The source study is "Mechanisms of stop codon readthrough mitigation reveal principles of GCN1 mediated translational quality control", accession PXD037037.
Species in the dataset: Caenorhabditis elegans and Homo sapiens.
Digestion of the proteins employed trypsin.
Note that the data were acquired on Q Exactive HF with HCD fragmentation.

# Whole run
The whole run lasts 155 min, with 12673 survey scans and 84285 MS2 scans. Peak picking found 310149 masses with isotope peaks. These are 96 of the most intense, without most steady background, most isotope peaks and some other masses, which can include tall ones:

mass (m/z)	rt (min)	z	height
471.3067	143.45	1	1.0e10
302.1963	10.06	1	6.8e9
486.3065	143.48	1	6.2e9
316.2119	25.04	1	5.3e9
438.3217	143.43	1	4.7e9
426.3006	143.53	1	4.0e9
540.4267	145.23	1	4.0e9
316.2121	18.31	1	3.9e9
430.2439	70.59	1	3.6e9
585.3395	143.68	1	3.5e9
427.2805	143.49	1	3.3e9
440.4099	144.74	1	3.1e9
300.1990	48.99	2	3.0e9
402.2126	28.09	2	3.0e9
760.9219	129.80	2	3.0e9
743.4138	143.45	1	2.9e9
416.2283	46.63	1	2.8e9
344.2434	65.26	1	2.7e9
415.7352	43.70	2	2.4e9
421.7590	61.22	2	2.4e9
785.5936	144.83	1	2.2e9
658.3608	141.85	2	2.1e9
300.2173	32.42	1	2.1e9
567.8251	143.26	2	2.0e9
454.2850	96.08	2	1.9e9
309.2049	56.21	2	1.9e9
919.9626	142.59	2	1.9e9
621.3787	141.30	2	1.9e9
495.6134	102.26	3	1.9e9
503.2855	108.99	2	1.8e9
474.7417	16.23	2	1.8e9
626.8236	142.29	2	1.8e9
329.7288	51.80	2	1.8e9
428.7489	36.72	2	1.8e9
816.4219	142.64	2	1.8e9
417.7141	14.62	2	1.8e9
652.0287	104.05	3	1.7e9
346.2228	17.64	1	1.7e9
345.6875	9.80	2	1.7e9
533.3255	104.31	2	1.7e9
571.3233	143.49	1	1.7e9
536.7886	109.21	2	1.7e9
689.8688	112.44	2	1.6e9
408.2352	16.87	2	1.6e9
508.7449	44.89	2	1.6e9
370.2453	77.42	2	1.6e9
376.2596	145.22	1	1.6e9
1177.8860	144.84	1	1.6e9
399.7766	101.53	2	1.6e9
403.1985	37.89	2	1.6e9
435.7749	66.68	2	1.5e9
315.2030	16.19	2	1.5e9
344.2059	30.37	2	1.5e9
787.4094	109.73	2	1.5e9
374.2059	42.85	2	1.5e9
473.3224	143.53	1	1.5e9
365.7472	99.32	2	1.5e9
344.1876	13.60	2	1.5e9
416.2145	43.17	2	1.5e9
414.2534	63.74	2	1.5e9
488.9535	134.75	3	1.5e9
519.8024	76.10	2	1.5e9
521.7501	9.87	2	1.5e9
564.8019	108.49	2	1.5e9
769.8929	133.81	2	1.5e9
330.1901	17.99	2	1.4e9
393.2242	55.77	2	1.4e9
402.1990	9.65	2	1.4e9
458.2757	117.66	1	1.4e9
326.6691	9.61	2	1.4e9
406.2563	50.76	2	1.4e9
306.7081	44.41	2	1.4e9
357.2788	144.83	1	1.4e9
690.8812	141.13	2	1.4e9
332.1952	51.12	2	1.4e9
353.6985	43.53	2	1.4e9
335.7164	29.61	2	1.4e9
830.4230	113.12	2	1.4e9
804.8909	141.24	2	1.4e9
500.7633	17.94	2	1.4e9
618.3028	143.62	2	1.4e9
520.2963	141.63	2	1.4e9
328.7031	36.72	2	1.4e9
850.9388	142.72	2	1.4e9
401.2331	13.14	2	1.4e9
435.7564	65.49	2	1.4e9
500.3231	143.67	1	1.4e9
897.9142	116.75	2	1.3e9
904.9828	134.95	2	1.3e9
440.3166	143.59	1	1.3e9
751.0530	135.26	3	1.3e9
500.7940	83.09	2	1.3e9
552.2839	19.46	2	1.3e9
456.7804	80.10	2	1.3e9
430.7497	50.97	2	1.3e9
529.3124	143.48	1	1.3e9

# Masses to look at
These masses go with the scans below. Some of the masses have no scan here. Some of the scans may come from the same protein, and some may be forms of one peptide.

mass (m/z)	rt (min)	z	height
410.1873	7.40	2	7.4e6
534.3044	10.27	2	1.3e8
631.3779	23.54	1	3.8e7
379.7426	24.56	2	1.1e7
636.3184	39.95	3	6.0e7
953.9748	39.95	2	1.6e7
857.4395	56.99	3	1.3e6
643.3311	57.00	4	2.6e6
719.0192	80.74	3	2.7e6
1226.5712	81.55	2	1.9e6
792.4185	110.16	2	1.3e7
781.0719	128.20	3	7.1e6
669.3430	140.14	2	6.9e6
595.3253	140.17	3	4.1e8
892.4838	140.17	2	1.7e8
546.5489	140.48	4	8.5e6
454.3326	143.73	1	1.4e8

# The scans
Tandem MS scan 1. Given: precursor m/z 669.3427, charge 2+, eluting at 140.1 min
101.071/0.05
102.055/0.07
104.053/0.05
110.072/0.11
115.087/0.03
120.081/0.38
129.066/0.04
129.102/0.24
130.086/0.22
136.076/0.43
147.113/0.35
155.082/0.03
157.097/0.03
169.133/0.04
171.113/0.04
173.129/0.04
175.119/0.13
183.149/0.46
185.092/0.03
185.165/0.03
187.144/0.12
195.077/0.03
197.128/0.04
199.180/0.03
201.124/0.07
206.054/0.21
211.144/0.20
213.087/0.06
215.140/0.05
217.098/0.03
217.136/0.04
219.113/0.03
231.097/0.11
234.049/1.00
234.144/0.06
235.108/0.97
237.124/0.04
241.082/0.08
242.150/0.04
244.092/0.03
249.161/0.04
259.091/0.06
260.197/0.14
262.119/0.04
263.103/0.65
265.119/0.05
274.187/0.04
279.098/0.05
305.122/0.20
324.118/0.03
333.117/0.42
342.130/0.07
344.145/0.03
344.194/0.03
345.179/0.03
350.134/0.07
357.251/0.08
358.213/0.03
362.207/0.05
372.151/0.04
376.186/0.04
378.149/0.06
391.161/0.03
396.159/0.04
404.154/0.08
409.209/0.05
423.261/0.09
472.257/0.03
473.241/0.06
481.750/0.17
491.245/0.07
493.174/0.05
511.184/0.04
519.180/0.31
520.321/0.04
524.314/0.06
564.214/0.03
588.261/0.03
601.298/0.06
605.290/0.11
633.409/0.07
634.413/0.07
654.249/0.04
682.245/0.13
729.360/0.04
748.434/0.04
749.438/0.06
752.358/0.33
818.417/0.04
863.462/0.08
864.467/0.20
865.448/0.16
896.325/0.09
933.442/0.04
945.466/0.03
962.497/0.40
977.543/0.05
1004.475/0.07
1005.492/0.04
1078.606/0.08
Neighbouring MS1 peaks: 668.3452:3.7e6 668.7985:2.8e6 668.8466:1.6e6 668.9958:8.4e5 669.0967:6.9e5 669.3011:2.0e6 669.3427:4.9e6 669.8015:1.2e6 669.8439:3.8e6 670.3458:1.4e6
Proposed sequence: DFLPIFNEQSK
Estimated probability: 0.99
Ions assigned:
147.113	y1
234.144	y2
362.207	y3
491.245	y4
605.290	y5
752.358	y6
865.448	y7
962.497	y8
481.750	y8^2
263.103	b2
376.186	b3
473.241	b4
129.102	y1-H2O
130.086	y1-NH3
344.194	y3-H2O
345.179	y3-NH3
588.261	y5-NH3
945.466	y8-NH3
235.108	a2
358.213	internal FLP
372.151	internal NEQ
391.161	internal FNE
472.257	internal PIFN
601.298	internal PIFNE
729.360	internal PIFNEQ
101.071	imm(Q)
102.055	imm(E)
120.081	imm(F)

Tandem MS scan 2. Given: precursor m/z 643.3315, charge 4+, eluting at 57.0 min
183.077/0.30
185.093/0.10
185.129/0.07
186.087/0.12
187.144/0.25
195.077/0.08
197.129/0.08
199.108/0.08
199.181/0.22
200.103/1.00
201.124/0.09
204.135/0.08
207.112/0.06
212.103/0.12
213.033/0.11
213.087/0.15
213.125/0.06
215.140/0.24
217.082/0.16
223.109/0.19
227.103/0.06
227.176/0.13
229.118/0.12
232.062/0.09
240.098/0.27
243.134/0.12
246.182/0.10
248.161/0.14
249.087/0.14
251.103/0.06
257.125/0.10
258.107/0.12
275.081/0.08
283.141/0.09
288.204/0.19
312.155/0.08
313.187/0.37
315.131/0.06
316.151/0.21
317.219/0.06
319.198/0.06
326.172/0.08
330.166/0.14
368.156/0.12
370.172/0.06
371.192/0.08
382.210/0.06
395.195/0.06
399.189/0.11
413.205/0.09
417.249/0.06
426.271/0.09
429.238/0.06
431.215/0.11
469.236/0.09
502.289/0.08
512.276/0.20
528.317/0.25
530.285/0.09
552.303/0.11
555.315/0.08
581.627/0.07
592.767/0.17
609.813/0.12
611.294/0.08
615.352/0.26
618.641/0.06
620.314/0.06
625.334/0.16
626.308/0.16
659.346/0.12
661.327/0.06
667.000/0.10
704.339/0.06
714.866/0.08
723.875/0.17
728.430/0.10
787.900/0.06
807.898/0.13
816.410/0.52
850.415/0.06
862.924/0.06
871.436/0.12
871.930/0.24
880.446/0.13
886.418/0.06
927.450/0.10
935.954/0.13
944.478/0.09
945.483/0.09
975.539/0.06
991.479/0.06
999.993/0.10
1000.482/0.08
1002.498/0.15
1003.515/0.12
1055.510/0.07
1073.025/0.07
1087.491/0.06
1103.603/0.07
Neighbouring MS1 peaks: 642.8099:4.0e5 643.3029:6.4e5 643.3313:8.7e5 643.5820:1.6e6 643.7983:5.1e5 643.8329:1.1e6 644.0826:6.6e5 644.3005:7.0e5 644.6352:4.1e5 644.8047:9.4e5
Proposed sequence: AQIIEQQQGQEVDQHRVTYATK
Estimated probability: 0.99
Ions assigned:
248.161	y2
319.198	y3
975.539	y8
1103.603	y9
552.303	y9^2
609.813	y10^2
659.346	y11^2
723.875	y12^2
787.900	y13^2
816.410	y14^2
880.446	y15^2
944.478	y16^2
1073.025	y18^2
200.103	b2
313.187	b3
426.271	b4
555.315	b5
714.866	y12-H2O^2
807.898	y14-NH3^2
871.436	y15-H2O^2
871.930	y15-NH3^2
999.993	y17-NH3^2
183.077	b2-NH3
935.954	b16-H2O^2
315.131	internal GQE
371.192	internal IEQ

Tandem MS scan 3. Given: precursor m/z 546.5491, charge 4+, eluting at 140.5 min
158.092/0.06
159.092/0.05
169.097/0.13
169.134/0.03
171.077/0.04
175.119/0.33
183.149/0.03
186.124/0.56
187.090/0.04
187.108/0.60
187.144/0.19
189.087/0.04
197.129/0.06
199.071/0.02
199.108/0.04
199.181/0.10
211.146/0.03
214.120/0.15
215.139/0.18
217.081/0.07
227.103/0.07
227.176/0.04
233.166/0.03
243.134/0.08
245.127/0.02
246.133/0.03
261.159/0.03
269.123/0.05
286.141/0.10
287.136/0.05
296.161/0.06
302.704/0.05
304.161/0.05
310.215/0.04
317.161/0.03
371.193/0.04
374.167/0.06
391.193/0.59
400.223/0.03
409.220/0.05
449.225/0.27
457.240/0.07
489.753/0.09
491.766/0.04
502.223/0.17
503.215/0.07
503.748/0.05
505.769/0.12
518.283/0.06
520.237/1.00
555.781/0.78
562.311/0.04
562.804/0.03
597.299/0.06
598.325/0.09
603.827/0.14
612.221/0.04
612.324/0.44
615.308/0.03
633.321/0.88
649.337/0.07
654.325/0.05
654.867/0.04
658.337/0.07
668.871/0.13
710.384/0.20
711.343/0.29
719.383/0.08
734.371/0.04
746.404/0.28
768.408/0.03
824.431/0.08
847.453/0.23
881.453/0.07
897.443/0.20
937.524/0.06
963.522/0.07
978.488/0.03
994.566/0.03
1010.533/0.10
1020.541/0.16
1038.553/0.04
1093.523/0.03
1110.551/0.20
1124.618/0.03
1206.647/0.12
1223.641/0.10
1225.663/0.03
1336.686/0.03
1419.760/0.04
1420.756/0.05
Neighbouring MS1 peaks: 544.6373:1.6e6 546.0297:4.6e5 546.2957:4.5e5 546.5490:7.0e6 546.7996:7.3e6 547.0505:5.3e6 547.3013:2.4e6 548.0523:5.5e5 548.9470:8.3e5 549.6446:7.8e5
Proposed sequence: NVK(cm)GPVREGDILTLLESER
Estimated probability: 0.75
Ions assigned:
175.119	y1
304.161	y2
391.193	y3
520.237	y4
633.321	y5
317.161	y5^2
746.404	y6
847.453	y7
214.120	b2
400.223	b3
457.240	b4
1110.551	b10
555.781	b10^2
1223.641	b11
612.324	b11^2
668.871	b12^2
719.383	b13^2
598.325	b16^3
158.092	y1-NH3
287.136	y2-NH3
374.167	y3-NH3
502.223	y4-H2O
503.215	y4-NH3
615.308	y5-H2O
978.488	b9-NH3
489.753	b9-NH3^2
1093.523	b10-NH3
1419.760	b13-H2O
1420.756	b13-NH3
710.384	b13-H2O^2
186.124	a2
169.134	internal PV-CO
187.144	internal LT-CO
189.087	internal ES-CO
197.129	internal PV
199.071	internal ES-H2O
199.181	internal IL-CO
215.139	internal LT
217.081	internal ES
227.176	internal IL
243.134	internal LE
286.141	internal GDI
654.325	internal PVREGD

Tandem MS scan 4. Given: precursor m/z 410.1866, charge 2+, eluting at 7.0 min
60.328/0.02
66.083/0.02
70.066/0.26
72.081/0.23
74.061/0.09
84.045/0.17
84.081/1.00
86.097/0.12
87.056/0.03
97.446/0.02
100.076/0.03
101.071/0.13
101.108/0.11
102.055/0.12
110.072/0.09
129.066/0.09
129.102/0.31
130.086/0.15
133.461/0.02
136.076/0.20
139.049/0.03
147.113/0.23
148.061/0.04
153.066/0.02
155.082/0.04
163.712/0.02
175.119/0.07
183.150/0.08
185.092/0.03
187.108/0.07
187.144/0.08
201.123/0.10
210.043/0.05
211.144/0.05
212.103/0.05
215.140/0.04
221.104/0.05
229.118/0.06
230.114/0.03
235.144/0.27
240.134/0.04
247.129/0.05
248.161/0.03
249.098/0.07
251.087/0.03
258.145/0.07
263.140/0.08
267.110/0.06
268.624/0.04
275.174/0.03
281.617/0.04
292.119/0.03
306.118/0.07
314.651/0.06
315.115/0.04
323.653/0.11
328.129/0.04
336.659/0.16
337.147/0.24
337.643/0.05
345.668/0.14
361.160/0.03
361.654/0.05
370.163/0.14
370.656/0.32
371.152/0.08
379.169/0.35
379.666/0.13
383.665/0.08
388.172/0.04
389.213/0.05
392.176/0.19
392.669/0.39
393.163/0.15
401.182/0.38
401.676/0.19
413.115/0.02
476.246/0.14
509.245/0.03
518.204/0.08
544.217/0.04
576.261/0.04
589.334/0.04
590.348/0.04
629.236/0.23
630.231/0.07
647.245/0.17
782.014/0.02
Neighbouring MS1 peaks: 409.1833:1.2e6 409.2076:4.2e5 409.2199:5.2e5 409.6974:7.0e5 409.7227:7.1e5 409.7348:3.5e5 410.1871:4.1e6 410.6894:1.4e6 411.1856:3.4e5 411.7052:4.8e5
Proposed sequence: not identified

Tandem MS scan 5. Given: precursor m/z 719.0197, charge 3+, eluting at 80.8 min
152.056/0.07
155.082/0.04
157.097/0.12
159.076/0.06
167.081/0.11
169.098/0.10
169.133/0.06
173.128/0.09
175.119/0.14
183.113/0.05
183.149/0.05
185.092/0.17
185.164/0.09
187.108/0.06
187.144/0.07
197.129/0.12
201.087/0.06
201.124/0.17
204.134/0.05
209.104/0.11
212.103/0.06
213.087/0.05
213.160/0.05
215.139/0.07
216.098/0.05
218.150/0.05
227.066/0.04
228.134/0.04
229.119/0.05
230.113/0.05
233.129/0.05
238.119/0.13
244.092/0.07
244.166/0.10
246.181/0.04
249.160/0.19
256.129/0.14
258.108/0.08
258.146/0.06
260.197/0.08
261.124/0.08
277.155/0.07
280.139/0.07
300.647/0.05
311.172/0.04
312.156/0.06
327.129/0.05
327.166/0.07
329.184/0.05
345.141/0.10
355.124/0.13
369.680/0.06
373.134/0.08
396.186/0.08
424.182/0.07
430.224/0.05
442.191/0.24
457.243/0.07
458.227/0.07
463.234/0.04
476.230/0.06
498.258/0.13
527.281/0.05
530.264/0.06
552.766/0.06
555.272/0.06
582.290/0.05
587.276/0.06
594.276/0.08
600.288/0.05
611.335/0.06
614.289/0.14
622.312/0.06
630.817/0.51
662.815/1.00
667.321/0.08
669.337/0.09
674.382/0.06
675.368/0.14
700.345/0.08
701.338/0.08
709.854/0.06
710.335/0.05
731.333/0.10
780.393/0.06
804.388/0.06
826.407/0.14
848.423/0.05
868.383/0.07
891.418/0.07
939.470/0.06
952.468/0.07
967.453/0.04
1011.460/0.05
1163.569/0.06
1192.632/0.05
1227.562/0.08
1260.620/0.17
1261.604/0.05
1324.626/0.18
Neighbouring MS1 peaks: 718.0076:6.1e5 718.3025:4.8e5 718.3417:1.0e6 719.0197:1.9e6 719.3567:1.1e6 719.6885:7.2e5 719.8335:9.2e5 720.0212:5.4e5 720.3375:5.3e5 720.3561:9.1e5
Proposed sequence: LYPSAADIPPYVHHGTM(ox)NR
Estimated probability: 0.99
Ions assigned:
175.119	y1
731.333	y6
868.383	y7
967.453	y8
1227.562	y10
614.289	y10^2
1324.626	y11
662.815	y11^2
891.418	y16^2
277.155	b2
804.388	y7-CH4SO
1163.569	y10-CH4SO
582.290	y10-CH4SO^2
1260.620	y11-CH4SO
630.817	y11-CH4SO^2
249.160	a2
212.103	internal SAA-H2O
230.113	internal SAA
238.119	internal PSA-H2O
256.129	internal PSA
258.108	internal AAD
327.166	internal PSAA
345.141	internal SAAD
442.191	internal PSAAD
457.243	internal PPYV

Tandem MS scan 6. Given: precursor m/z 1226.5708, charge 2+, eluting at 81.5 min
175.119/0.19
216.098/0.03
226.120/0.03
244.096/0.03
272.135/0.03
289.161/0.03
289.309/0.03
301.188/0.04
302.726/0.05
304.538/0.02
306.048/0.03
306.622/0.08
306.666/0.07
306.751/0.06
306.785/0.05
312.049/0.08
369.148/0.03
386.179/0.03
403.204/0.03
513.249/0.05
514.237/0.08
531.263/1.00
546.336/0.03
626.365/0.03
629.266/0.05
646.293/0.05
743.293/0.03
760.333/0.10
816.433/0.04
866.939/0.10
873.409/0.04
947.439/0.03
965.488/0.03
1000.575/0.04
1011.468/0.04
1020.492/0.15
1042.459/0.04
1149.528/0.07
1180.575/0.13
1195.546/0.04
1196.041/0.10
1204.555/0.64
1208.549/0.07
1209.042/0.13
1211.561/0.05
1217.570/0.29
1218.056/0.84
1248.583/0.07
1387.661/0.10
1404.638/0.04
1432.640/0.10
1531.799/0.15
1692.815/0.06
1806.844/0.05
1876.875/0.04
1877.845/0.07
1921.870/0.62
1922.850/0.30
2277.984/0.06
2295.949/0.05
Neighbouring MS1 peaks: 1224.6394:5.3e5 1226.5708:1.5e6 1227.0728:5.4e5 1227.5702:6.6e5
Proposed sequence: TGSQGQC(cam)TQ(deam)VRVEFINDQNNR
Estimated probability: 0.60
Lower-ranked matches: TGSQGQ(deam)C(cam)TQVRVEFINDQNNR [0.30]; TGSQ(deam)GQC(cam)TQVRVEFINDQNNR [0.05]
Ions assigned for the leading candidate:
175.119	y1
289.161	y2
403.204	y3
531.263	y4
646.293	y5
760.333	y6
873.409	y7
1020.492	y8
1149.528	y9
1248.583	y10
947.439	y15^2
1011.468	y16^2
1204.555	b11
1432.640	b13
1692.815	b15
1806.844	b16
1921.870	b17
2277.984	b20
272.135	y2-NH3
386.179	y3-NH3
513.249	y4-H2O
514.237	y4-NH3
629.266	y5-NH3
743.293	y6-NH3
1387.661	y11-NH3
1876.875	y15-NH3
1217.570	p-H2O^2
1218.056	p-NH3^2
216.098	internal SQ

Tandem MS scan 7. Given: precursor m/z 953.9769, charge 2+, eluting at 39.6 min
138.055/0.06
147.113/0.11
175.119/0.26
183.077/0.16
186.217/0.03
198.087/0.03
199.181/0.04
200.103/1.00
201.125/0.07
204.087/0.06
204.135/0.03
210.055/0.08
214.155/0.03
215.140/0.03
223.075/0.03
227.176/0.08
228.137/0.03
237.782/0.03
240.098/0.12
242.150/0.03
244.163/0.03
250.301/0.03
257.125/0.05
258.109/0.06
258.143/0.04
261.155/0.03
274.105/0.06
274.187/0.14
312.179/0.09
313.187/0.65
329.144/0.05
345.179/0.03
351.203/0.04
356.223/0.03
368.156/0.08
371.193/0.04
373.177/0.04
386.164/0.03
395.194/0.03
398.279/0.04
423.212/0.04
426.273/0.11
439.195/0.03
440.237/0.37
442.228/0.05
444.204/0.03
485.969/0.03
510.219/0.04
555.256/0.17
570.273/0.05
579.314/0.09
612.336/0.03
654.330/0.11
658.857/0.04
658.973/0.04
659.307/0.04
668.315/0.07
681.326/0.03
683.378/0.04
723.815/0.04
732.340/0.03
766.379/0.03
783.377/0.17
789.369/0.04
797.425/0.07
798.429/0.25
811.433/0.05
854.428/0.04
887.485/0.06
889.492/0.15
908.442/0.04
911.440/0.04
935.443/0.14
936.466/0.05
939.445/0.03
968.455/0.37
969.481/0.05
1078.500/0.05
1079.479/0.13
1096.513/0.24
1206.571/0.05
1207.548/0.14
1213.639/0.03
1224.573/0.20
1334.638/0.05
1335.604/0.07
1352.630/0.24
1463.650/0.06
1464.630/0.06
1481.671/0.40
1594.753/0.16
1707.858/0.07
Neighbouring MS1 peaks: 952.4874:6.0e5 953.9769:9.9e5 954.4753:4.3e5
Compared with scan 2, this peptide measures about 663.36 Da lighter. Shared peaks include scan 2's b2, b3 and b4. Shifted by that mass: that scan's y8 to 312.179 (y2 here), y9 to 440.237 (y3 here).
Proposed sequence: AQIIEQQQGQEVDQHR
Estimated probability: 0.99
Ions assigned:
175.119	y1
312.179	y2
440.237	y3
555.256	y4
654.330	y5
783.377	y6
911.440	y7
968.455	y8
1096.513	y9
1224.573	y10
1352.630	y11
1481.671	y12
1594.753	y13
1707.858	y14
854.428	y14^2
200.103	b2
313.187	b3
426.273	b4
683.378	b6
811.433	b7
423.212	y3-NH3
1078.500	y9-H2O
1079.479	y9-NH3
1206.571	y10-H2O
1207.548	y10-NH3
1334.638	y11-H2O
1335.604	y11-NH3
668.315	y11-NH3^2
1463.650	y12-H2O
1464.630	y12-NH3
732.340	y12-H2O^2
789.369	y13-NH3^2
183.077	b2-NH3
398.279	a4
199.181	internal II-CO
214.155	internal QI-CO
227.176	internal II
240.098	internal EQ-H2O
242.150	internal QI
257.125	internal QQ
258.109	internal EQ
368.156	internal EQQ-H2O
371.193	internal IEQ
386.164	internal EQQ

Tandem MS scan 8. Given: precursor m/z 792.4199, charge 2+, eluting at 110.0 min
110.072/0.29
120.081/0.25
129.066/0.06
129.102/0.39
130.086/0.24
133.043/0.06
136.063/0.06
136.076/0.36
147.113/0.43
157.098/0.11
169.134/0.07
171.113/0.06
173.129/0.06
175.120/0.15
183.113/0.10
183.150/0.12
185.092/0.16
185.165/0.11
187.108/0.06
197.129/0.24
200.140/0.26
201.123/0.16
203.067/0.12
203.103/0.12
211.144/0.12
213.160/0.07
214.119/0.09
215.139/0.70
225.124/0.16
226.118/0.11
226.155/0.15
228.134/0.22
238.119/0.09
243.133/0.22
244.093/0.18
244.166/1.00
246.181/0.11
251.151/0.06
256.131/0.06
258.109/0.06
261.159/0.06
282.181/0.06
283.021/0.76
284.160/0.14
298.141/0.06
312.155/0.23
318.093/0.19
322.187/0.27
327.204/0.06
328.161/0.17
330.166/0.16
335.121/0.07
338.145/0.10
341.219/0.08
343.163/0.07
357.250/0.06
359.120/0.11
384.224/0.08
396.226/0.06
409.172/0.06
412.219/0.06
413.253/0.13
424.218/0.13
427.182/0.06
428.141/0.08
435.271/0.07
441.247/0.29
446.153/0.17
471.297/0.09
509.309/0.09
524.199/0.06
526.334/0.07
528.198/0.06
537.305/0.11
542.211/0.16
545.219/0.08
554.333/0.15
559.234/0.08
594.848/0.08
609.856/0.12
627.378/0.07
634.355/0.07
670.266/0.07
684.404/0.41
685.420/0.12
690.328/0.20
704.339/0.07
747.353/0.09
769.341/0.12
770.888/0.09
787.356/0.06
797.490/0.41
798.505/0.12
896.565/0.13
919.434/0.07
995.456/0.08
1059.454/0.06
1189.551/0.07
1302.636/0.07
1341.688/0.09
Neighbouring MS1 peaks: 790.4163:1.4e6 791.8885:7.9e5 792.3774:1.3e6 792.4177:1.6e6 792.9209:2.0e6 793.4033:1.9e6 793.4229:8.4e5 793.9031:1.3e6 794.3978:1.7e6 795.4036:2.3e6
Proposed sequence: ELSDDQVIGGVNIPK
Estimated probability: 0.99
Ions assigned:
147.113	y1
244.166	y2
357.250	y3
471.297	y4
627.378	y6
684.404	y7
797.490	y8
896.565	y9
1341.688	y13
243.133	b2
330.166	b3
787.356	b7
129.102	y1-H2O
130.086	y1-NH3
226.155	y2-H2O
225.124	b2-H2O
312.155	b3-H2O
427.182	b4-H2O
542.211	b5-H2O
670.266	b6-H2O
769.341	b7-H2O
215.139	a2
214.119	internal GGV
228.134	internal IGG
318.093	internal SDD
327.204	internal VNI
328.161	internal GGVN
341.219	internal QVI
343.163	internal DQV
359.120	internal DDQ
384.224	internal GVNI
446.153	internal SDDQ

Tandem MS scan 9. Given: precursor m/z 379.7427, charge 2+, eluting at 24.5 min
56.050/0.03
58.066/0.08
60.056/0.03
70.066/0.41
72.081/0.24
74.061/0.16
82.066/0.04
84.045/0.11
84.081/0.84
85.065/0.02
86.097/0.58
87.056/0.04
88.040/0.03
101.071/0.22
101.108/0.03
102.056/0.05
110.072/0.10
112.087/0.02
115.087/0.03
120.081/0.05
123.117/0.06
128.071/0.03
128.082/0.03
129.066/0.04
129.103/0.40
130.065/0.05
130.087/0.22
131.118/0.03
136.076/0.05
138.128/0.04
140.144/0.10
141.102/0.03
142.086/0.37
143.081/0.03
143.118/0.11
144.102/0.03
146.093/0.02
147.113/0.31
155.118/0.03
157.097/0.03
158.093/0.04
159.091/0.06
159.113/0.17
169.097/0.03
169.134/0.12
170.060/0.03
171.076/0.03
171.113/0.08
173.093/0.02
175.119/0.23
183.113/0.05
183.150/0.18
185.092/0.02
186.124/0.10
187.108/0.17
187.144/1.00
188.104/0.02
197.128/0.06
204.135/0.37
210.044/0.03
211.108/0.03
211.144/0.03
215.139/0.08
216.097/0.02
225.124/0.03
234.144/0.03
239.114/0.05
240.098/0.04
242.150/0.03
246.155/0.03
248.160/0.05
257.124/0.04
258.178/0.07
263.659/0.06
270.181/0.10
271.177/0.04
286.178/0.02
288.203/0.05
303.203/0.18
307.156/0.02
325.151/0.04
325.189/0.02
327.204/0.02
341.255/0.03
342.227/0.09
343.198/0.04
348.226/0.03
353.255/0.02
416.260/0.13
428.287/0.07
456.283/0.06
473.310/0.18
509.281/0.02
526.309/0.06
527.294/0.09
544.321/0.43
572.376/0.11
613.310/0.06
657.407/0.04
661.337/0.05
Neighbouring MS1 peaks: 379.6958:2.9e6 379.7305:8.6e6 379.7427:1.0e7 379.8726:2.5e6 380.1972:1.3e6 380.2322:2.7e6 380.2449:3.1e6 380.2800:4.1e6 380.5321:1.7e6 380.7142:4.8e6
Proposed sequence: K(cm)VGIVGK
Estimated probability: 0.75
Ions assigned:
147.113	y1
204.135	y2
303.203	y3
473.310	y5
572.376	y6
286.178	b2
343.198	b3
456.283	b4
129.103	y1-H2O
130.087	y1-NH3
186.124	y2-H2O
187.108	y2-NH3
325.189	b3-H2O
159.113	a1
258.178	a2
428.287	a4
270.181	internal VGI
327.204	internal GIVG
72.081	imm(V)
84.081	imm(K-NH3)
86.097	imm(L/I)
101.108	imm(K)

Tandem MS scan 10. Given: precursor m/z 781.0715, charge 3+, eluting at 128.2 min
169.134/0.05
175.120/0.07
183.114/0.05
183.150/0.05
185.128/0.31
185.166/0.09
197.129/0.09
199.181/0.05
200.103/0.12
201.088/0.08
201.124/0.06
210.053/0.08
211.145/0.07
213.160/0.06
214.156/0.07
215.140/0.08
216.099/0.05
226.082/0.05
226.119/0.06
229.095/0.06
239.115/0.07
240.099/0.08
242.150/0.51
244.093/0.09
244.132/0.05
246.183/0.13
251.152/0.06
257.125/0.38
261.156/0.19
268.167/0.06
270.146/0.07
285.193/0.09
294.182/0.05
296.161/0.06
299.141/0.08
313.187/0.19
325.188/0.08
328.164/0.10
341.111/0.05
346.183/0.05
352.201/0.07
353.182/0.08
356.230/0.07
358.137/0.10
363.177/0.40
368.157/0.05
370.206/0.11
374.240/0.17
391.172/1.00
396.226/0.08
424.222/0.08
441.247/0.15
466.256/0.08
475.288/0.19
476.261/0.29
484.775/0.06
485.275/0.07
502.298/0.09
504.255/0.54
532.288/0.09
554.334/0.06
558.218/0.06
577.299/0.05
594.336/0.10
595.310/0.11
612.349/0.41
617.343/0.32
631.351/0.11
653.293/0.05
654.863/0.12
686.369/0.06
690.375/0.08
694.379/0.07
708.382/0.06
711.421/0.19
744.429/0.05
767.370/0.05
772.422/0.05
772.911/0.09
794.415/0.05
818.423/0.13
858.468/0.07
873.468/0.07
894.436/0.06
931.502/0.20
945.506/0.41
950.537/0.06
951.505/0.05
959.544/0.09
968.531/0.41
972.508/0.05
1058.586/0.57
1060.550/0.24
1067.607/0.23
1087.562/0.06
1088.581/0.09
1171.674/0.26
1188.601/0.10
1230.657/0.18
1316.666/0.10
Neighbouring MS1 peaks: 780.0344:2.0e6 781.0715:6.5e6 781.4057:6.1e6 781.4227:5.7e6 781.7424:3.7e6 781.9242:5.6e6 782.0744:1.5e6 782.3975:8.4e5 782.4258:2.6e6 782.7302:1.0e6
Proposed sequence: AIGAQLAENNEYVWAVHTINK
Estimated probability: 0.99
Ions assigned:
261.156	y2
374.240	y3
475.288	y4
612.349	y5
711.421	y6
968.531	y8
484.775	y8^2
1067.607	y9
1230.657	y10
894.436	y15^2
185.128	b2
242.150	b3
313.187	b4
441.247	b5
554.334	b6
244.132	y2-NH3
356.230	y3-H2O
594.336	y5-H2O
595.310	y5-NH3
694.379	y6-NH3
950.537	y8-H2O
951.505	y8-NH3
476.261	y8-NH3^2
424.222	b5-NH3
214.156	a3
285.193	a4
257.125	internal GAQ
352.201	internal HTI
358.137	internal ENN
370.206	internal IGAQ
485.275	y8^2 isotope

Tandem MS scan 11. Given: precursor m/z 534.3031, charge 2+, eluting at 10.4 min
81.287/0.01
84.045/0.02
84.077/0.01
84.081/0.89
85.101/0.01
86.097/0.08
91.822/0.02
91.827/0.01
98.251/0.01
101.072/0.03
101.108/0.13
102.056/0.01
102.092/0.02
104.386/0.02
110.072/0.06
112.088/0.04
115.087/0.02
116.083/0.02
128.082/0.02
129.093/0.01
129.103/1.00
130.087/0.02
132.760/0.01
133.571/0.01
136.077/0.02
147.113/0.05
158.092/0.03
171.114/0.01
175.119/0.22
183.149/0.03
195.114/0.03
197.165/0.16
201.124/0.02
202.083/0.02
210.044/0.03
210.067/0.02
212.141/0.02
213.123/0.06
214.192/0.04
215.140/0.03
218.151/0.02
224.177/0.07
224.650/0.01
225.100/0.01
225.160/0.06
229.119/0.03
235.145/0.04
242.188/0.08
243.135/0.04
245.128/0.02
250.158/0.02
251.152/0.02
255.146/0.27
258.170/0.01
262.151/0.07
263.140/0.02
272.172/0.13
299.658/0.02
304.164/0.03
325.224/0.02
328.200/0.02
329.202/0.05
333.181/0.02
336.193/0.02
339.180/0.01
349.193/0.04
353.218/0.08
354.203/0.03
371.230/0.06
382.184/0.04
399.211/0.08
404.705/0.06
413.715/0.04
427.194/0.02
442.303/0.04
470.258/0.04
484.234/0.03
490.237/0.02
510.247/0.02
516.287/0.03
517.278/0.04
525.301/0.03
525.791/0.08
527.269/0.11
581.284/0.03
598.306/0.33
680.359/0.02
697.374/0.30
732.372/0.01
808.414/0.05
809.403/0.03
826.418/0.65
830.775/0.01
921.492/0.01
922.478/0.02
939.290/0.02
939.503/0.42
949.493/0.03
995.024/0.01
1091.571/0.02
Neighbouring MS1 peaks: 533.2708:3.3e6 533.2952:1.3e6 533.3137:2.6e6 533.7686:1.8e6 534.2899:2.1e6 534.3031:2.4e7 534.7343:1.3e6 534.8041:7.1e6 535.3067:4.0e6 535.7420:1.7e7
Proposed sequence: KLEVAQHSR
Estimated probability: 0.99
Ions assigned:
175.119	y1
262.151	y2
399.211	y3
527.269	y4
598.306	y5
299.658	y5^2
697.374	y6
349.193	y6^2
826.418	y7
413.715	y7^2
939.503	y8
470.258	y8^2
242.188	b2
371.230	b3
158.092	y1-NH3
245.128	y2-NH3
382.184	y3-NH3
510.247	y4-NH3
581.284	y5-NH3
808.414	y7-H2O
809.403	y7-NH3
404.705	y7-H2O^2
921.492	y8-H2O
922.478	y8-NH3
224.177	b2-H2O
225.160	b2-NH3
353.218	b3-H2O
354.203	b3-NH3
101.108	a1
214.192	a2
525.301	p-H2O^2
525.791	p-NH3^2
171.114	internal VA
201.124	internal EV-CO
215.140	internal LE-CO
225.100	internal HS
229.119	internal EV
243.135	internal LE
84.045	imm(E-H2O)
84.081	imm(K-NH3)
86.097	imm(L/I)
101.072	imm(Q)
102.056	imm(E)
110.072	imm(H)
112.088	imm(R-NH3)

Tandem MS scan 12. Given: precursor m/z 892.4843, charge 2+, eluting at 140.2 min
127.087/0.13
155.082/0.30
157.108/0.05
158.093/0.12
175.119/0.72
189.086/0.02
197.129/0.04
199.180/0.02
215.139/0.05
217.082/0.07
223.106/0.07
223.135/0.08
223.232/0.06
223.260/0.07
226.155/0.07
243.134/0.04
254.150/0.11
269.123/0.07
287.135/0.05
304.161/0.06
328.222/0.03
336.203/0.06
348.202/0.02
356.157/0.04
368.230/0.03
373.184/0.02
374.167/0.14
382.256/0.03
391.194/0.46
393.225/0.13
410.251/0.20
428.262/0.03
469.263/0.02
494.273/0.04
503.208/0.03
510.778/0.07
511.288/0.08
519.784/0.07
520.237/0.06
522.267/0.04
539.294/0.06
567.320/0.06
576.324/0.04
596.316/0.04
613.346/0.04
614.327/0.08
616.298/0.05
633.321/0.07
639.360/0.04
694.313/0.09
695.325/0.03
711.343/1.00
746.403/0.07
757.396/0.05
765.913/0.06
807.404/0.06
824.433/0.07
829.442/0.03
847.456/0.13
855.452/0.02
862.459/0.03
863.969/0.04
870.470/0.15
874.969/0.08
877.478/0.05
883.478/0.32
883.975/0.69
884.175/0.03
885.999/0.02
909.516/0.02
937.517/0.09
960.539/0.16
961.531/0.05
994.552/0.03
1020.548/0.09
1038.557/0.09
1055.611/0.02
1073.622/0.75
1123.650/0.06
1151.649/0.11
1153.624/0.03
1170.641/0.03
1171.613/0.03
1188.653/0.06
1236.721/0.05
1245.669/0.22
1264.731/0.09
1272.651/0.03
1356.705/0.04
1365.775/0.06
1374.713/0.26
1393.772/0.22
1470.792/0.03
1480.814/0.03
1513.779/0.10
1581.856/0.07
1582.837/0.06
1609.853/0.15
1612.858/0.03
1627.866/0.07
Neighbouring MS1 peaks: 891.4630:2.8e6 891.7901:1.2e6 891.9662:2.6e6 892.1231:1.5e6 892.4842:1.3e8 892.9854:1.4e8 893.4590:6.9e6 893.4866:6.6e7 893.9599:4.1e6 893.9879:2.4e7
Proposed sequence: GPVREGDILTLLESER
Estimated probability: 0.99
Ions assigned:
175.119	y1
304.161	y2
391.194	y3
520.237	y4
633.321	y5
746.403	y6
847.456	y7
960.539	y8
1073.622	y9
1188.653	y10
1245.669	y11
1374.713	y12
765.913	y13^2
863.969	y15^2
155.082	b2
254.150	b3
410.251	b4
539.294	b5
596.316	b6
711.343	b7
824.433	b8
937.517	b9
469.263	b9^2
1038.557	b10
519.784	b10^2
1151.649	b11
576.324	b11^2
1264.731	b12
1393.772	b13
1480.814	b14
1609.853	b15
157.108	y1-H2O
158.093	y1-NH3
287.135	y2-NH3
373.184	y3-H2O
374.167	y3-NH3
503.208	y4-NH3
616.298	y5-NH3
829.442	y7-H2O
1055.611	y9-H2O
1170.641	y10-H2O
1171.613	y10-NH3
614.327	y11-H2O^2
1356.705	y12-H2O
1513.779	y13-NH3
757.396	y13-NH3^2
1612.858	y14-NH3
855.452	y15-NH3^2
393.225	b4-NH3
522.267	b5-NH3
694.313	b7-NH3
807.404	b8-NH3
1020.548	b10-H2O
510.778	b10-H2O^2
567.320	b11-H2O^2
127.087	a2
226.155	a3
382.256	a4
909.516	a9
1123.650	a11
1365.775	a13
1581.856	a15
883.478	p-H2O^2
883.975	p-NH3^2
189.086	internal ES-CO
197.129	internal PV
215.139	internal LT
217.082	internal ES
243.134	internal LE
328.222	internal ILT

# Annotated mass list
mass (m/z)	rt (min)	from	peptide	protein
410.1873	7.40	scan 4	unknown	-
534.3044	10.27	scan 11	KLEVAQHSR	rpl-37A
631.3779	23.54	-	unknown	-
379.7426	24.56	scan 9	K(cm)VGIVGK (uncertain)	rpl-37A (or a close relative), if the peptide is right
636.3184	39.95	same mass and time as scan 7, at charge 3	AQIIEQQQGQEVDQHR	taap-1
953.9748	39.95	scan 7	AQIIEQQQGQEVDQHR	taap-1
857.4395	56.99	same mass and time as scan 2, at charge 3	AQIIEQQQGQEVDQHRVTYATK	taap-1
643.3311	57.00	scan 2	AQIIEQQQGQEVDQHRVTYATK	taap-1
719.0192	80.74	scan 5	LYPSAADIPPYVHHGTM(ox)NR	taap-1
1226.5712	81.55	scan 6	TGSQGQC(cam)TQ(deam)VRVEFINDQNNR (site uncertain)	rps-28
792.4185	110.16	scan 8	ELSDDQVIGGVNIPK	cyp-31a3
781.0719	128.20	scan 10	AIGAQLAENNEYVWAVHTINK	cyp-31a3
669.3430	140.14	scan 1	DFLPIFNEQSK	cyp-31a3
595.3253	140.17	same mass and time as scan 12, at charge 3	GPVREGDILTLLESER	rps-28
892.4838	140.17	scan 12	GPVREGDILTLLESER	rps-28
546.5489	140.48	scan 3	NVK(cm)GPVREGDILTLLESER (uncertain)	rps-28, if the peptide is right
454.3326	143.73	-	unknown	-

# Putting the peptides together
- Scans 1, 8 and 10: 3 peptides of CYtochrome P450 family (cyp-31a3, Q9N574). These scans cover residues 143-153, 190-210 and 370-384 of its 495 residues.
- Scans 2, 5 and 7: 3 peptides of TAil-Anchored Protein (taap-1, Q21525). These scans cover residues 40-61 and 98-116 of its 161 residues.
- Scans 6 and 12: 2 peptides of Small ribosomal subunit protein eS28 (rps-28, Q95Y04). These scans cover residues 16-36 and 44-59 of its 65 residues. Scan 3 may belong here too.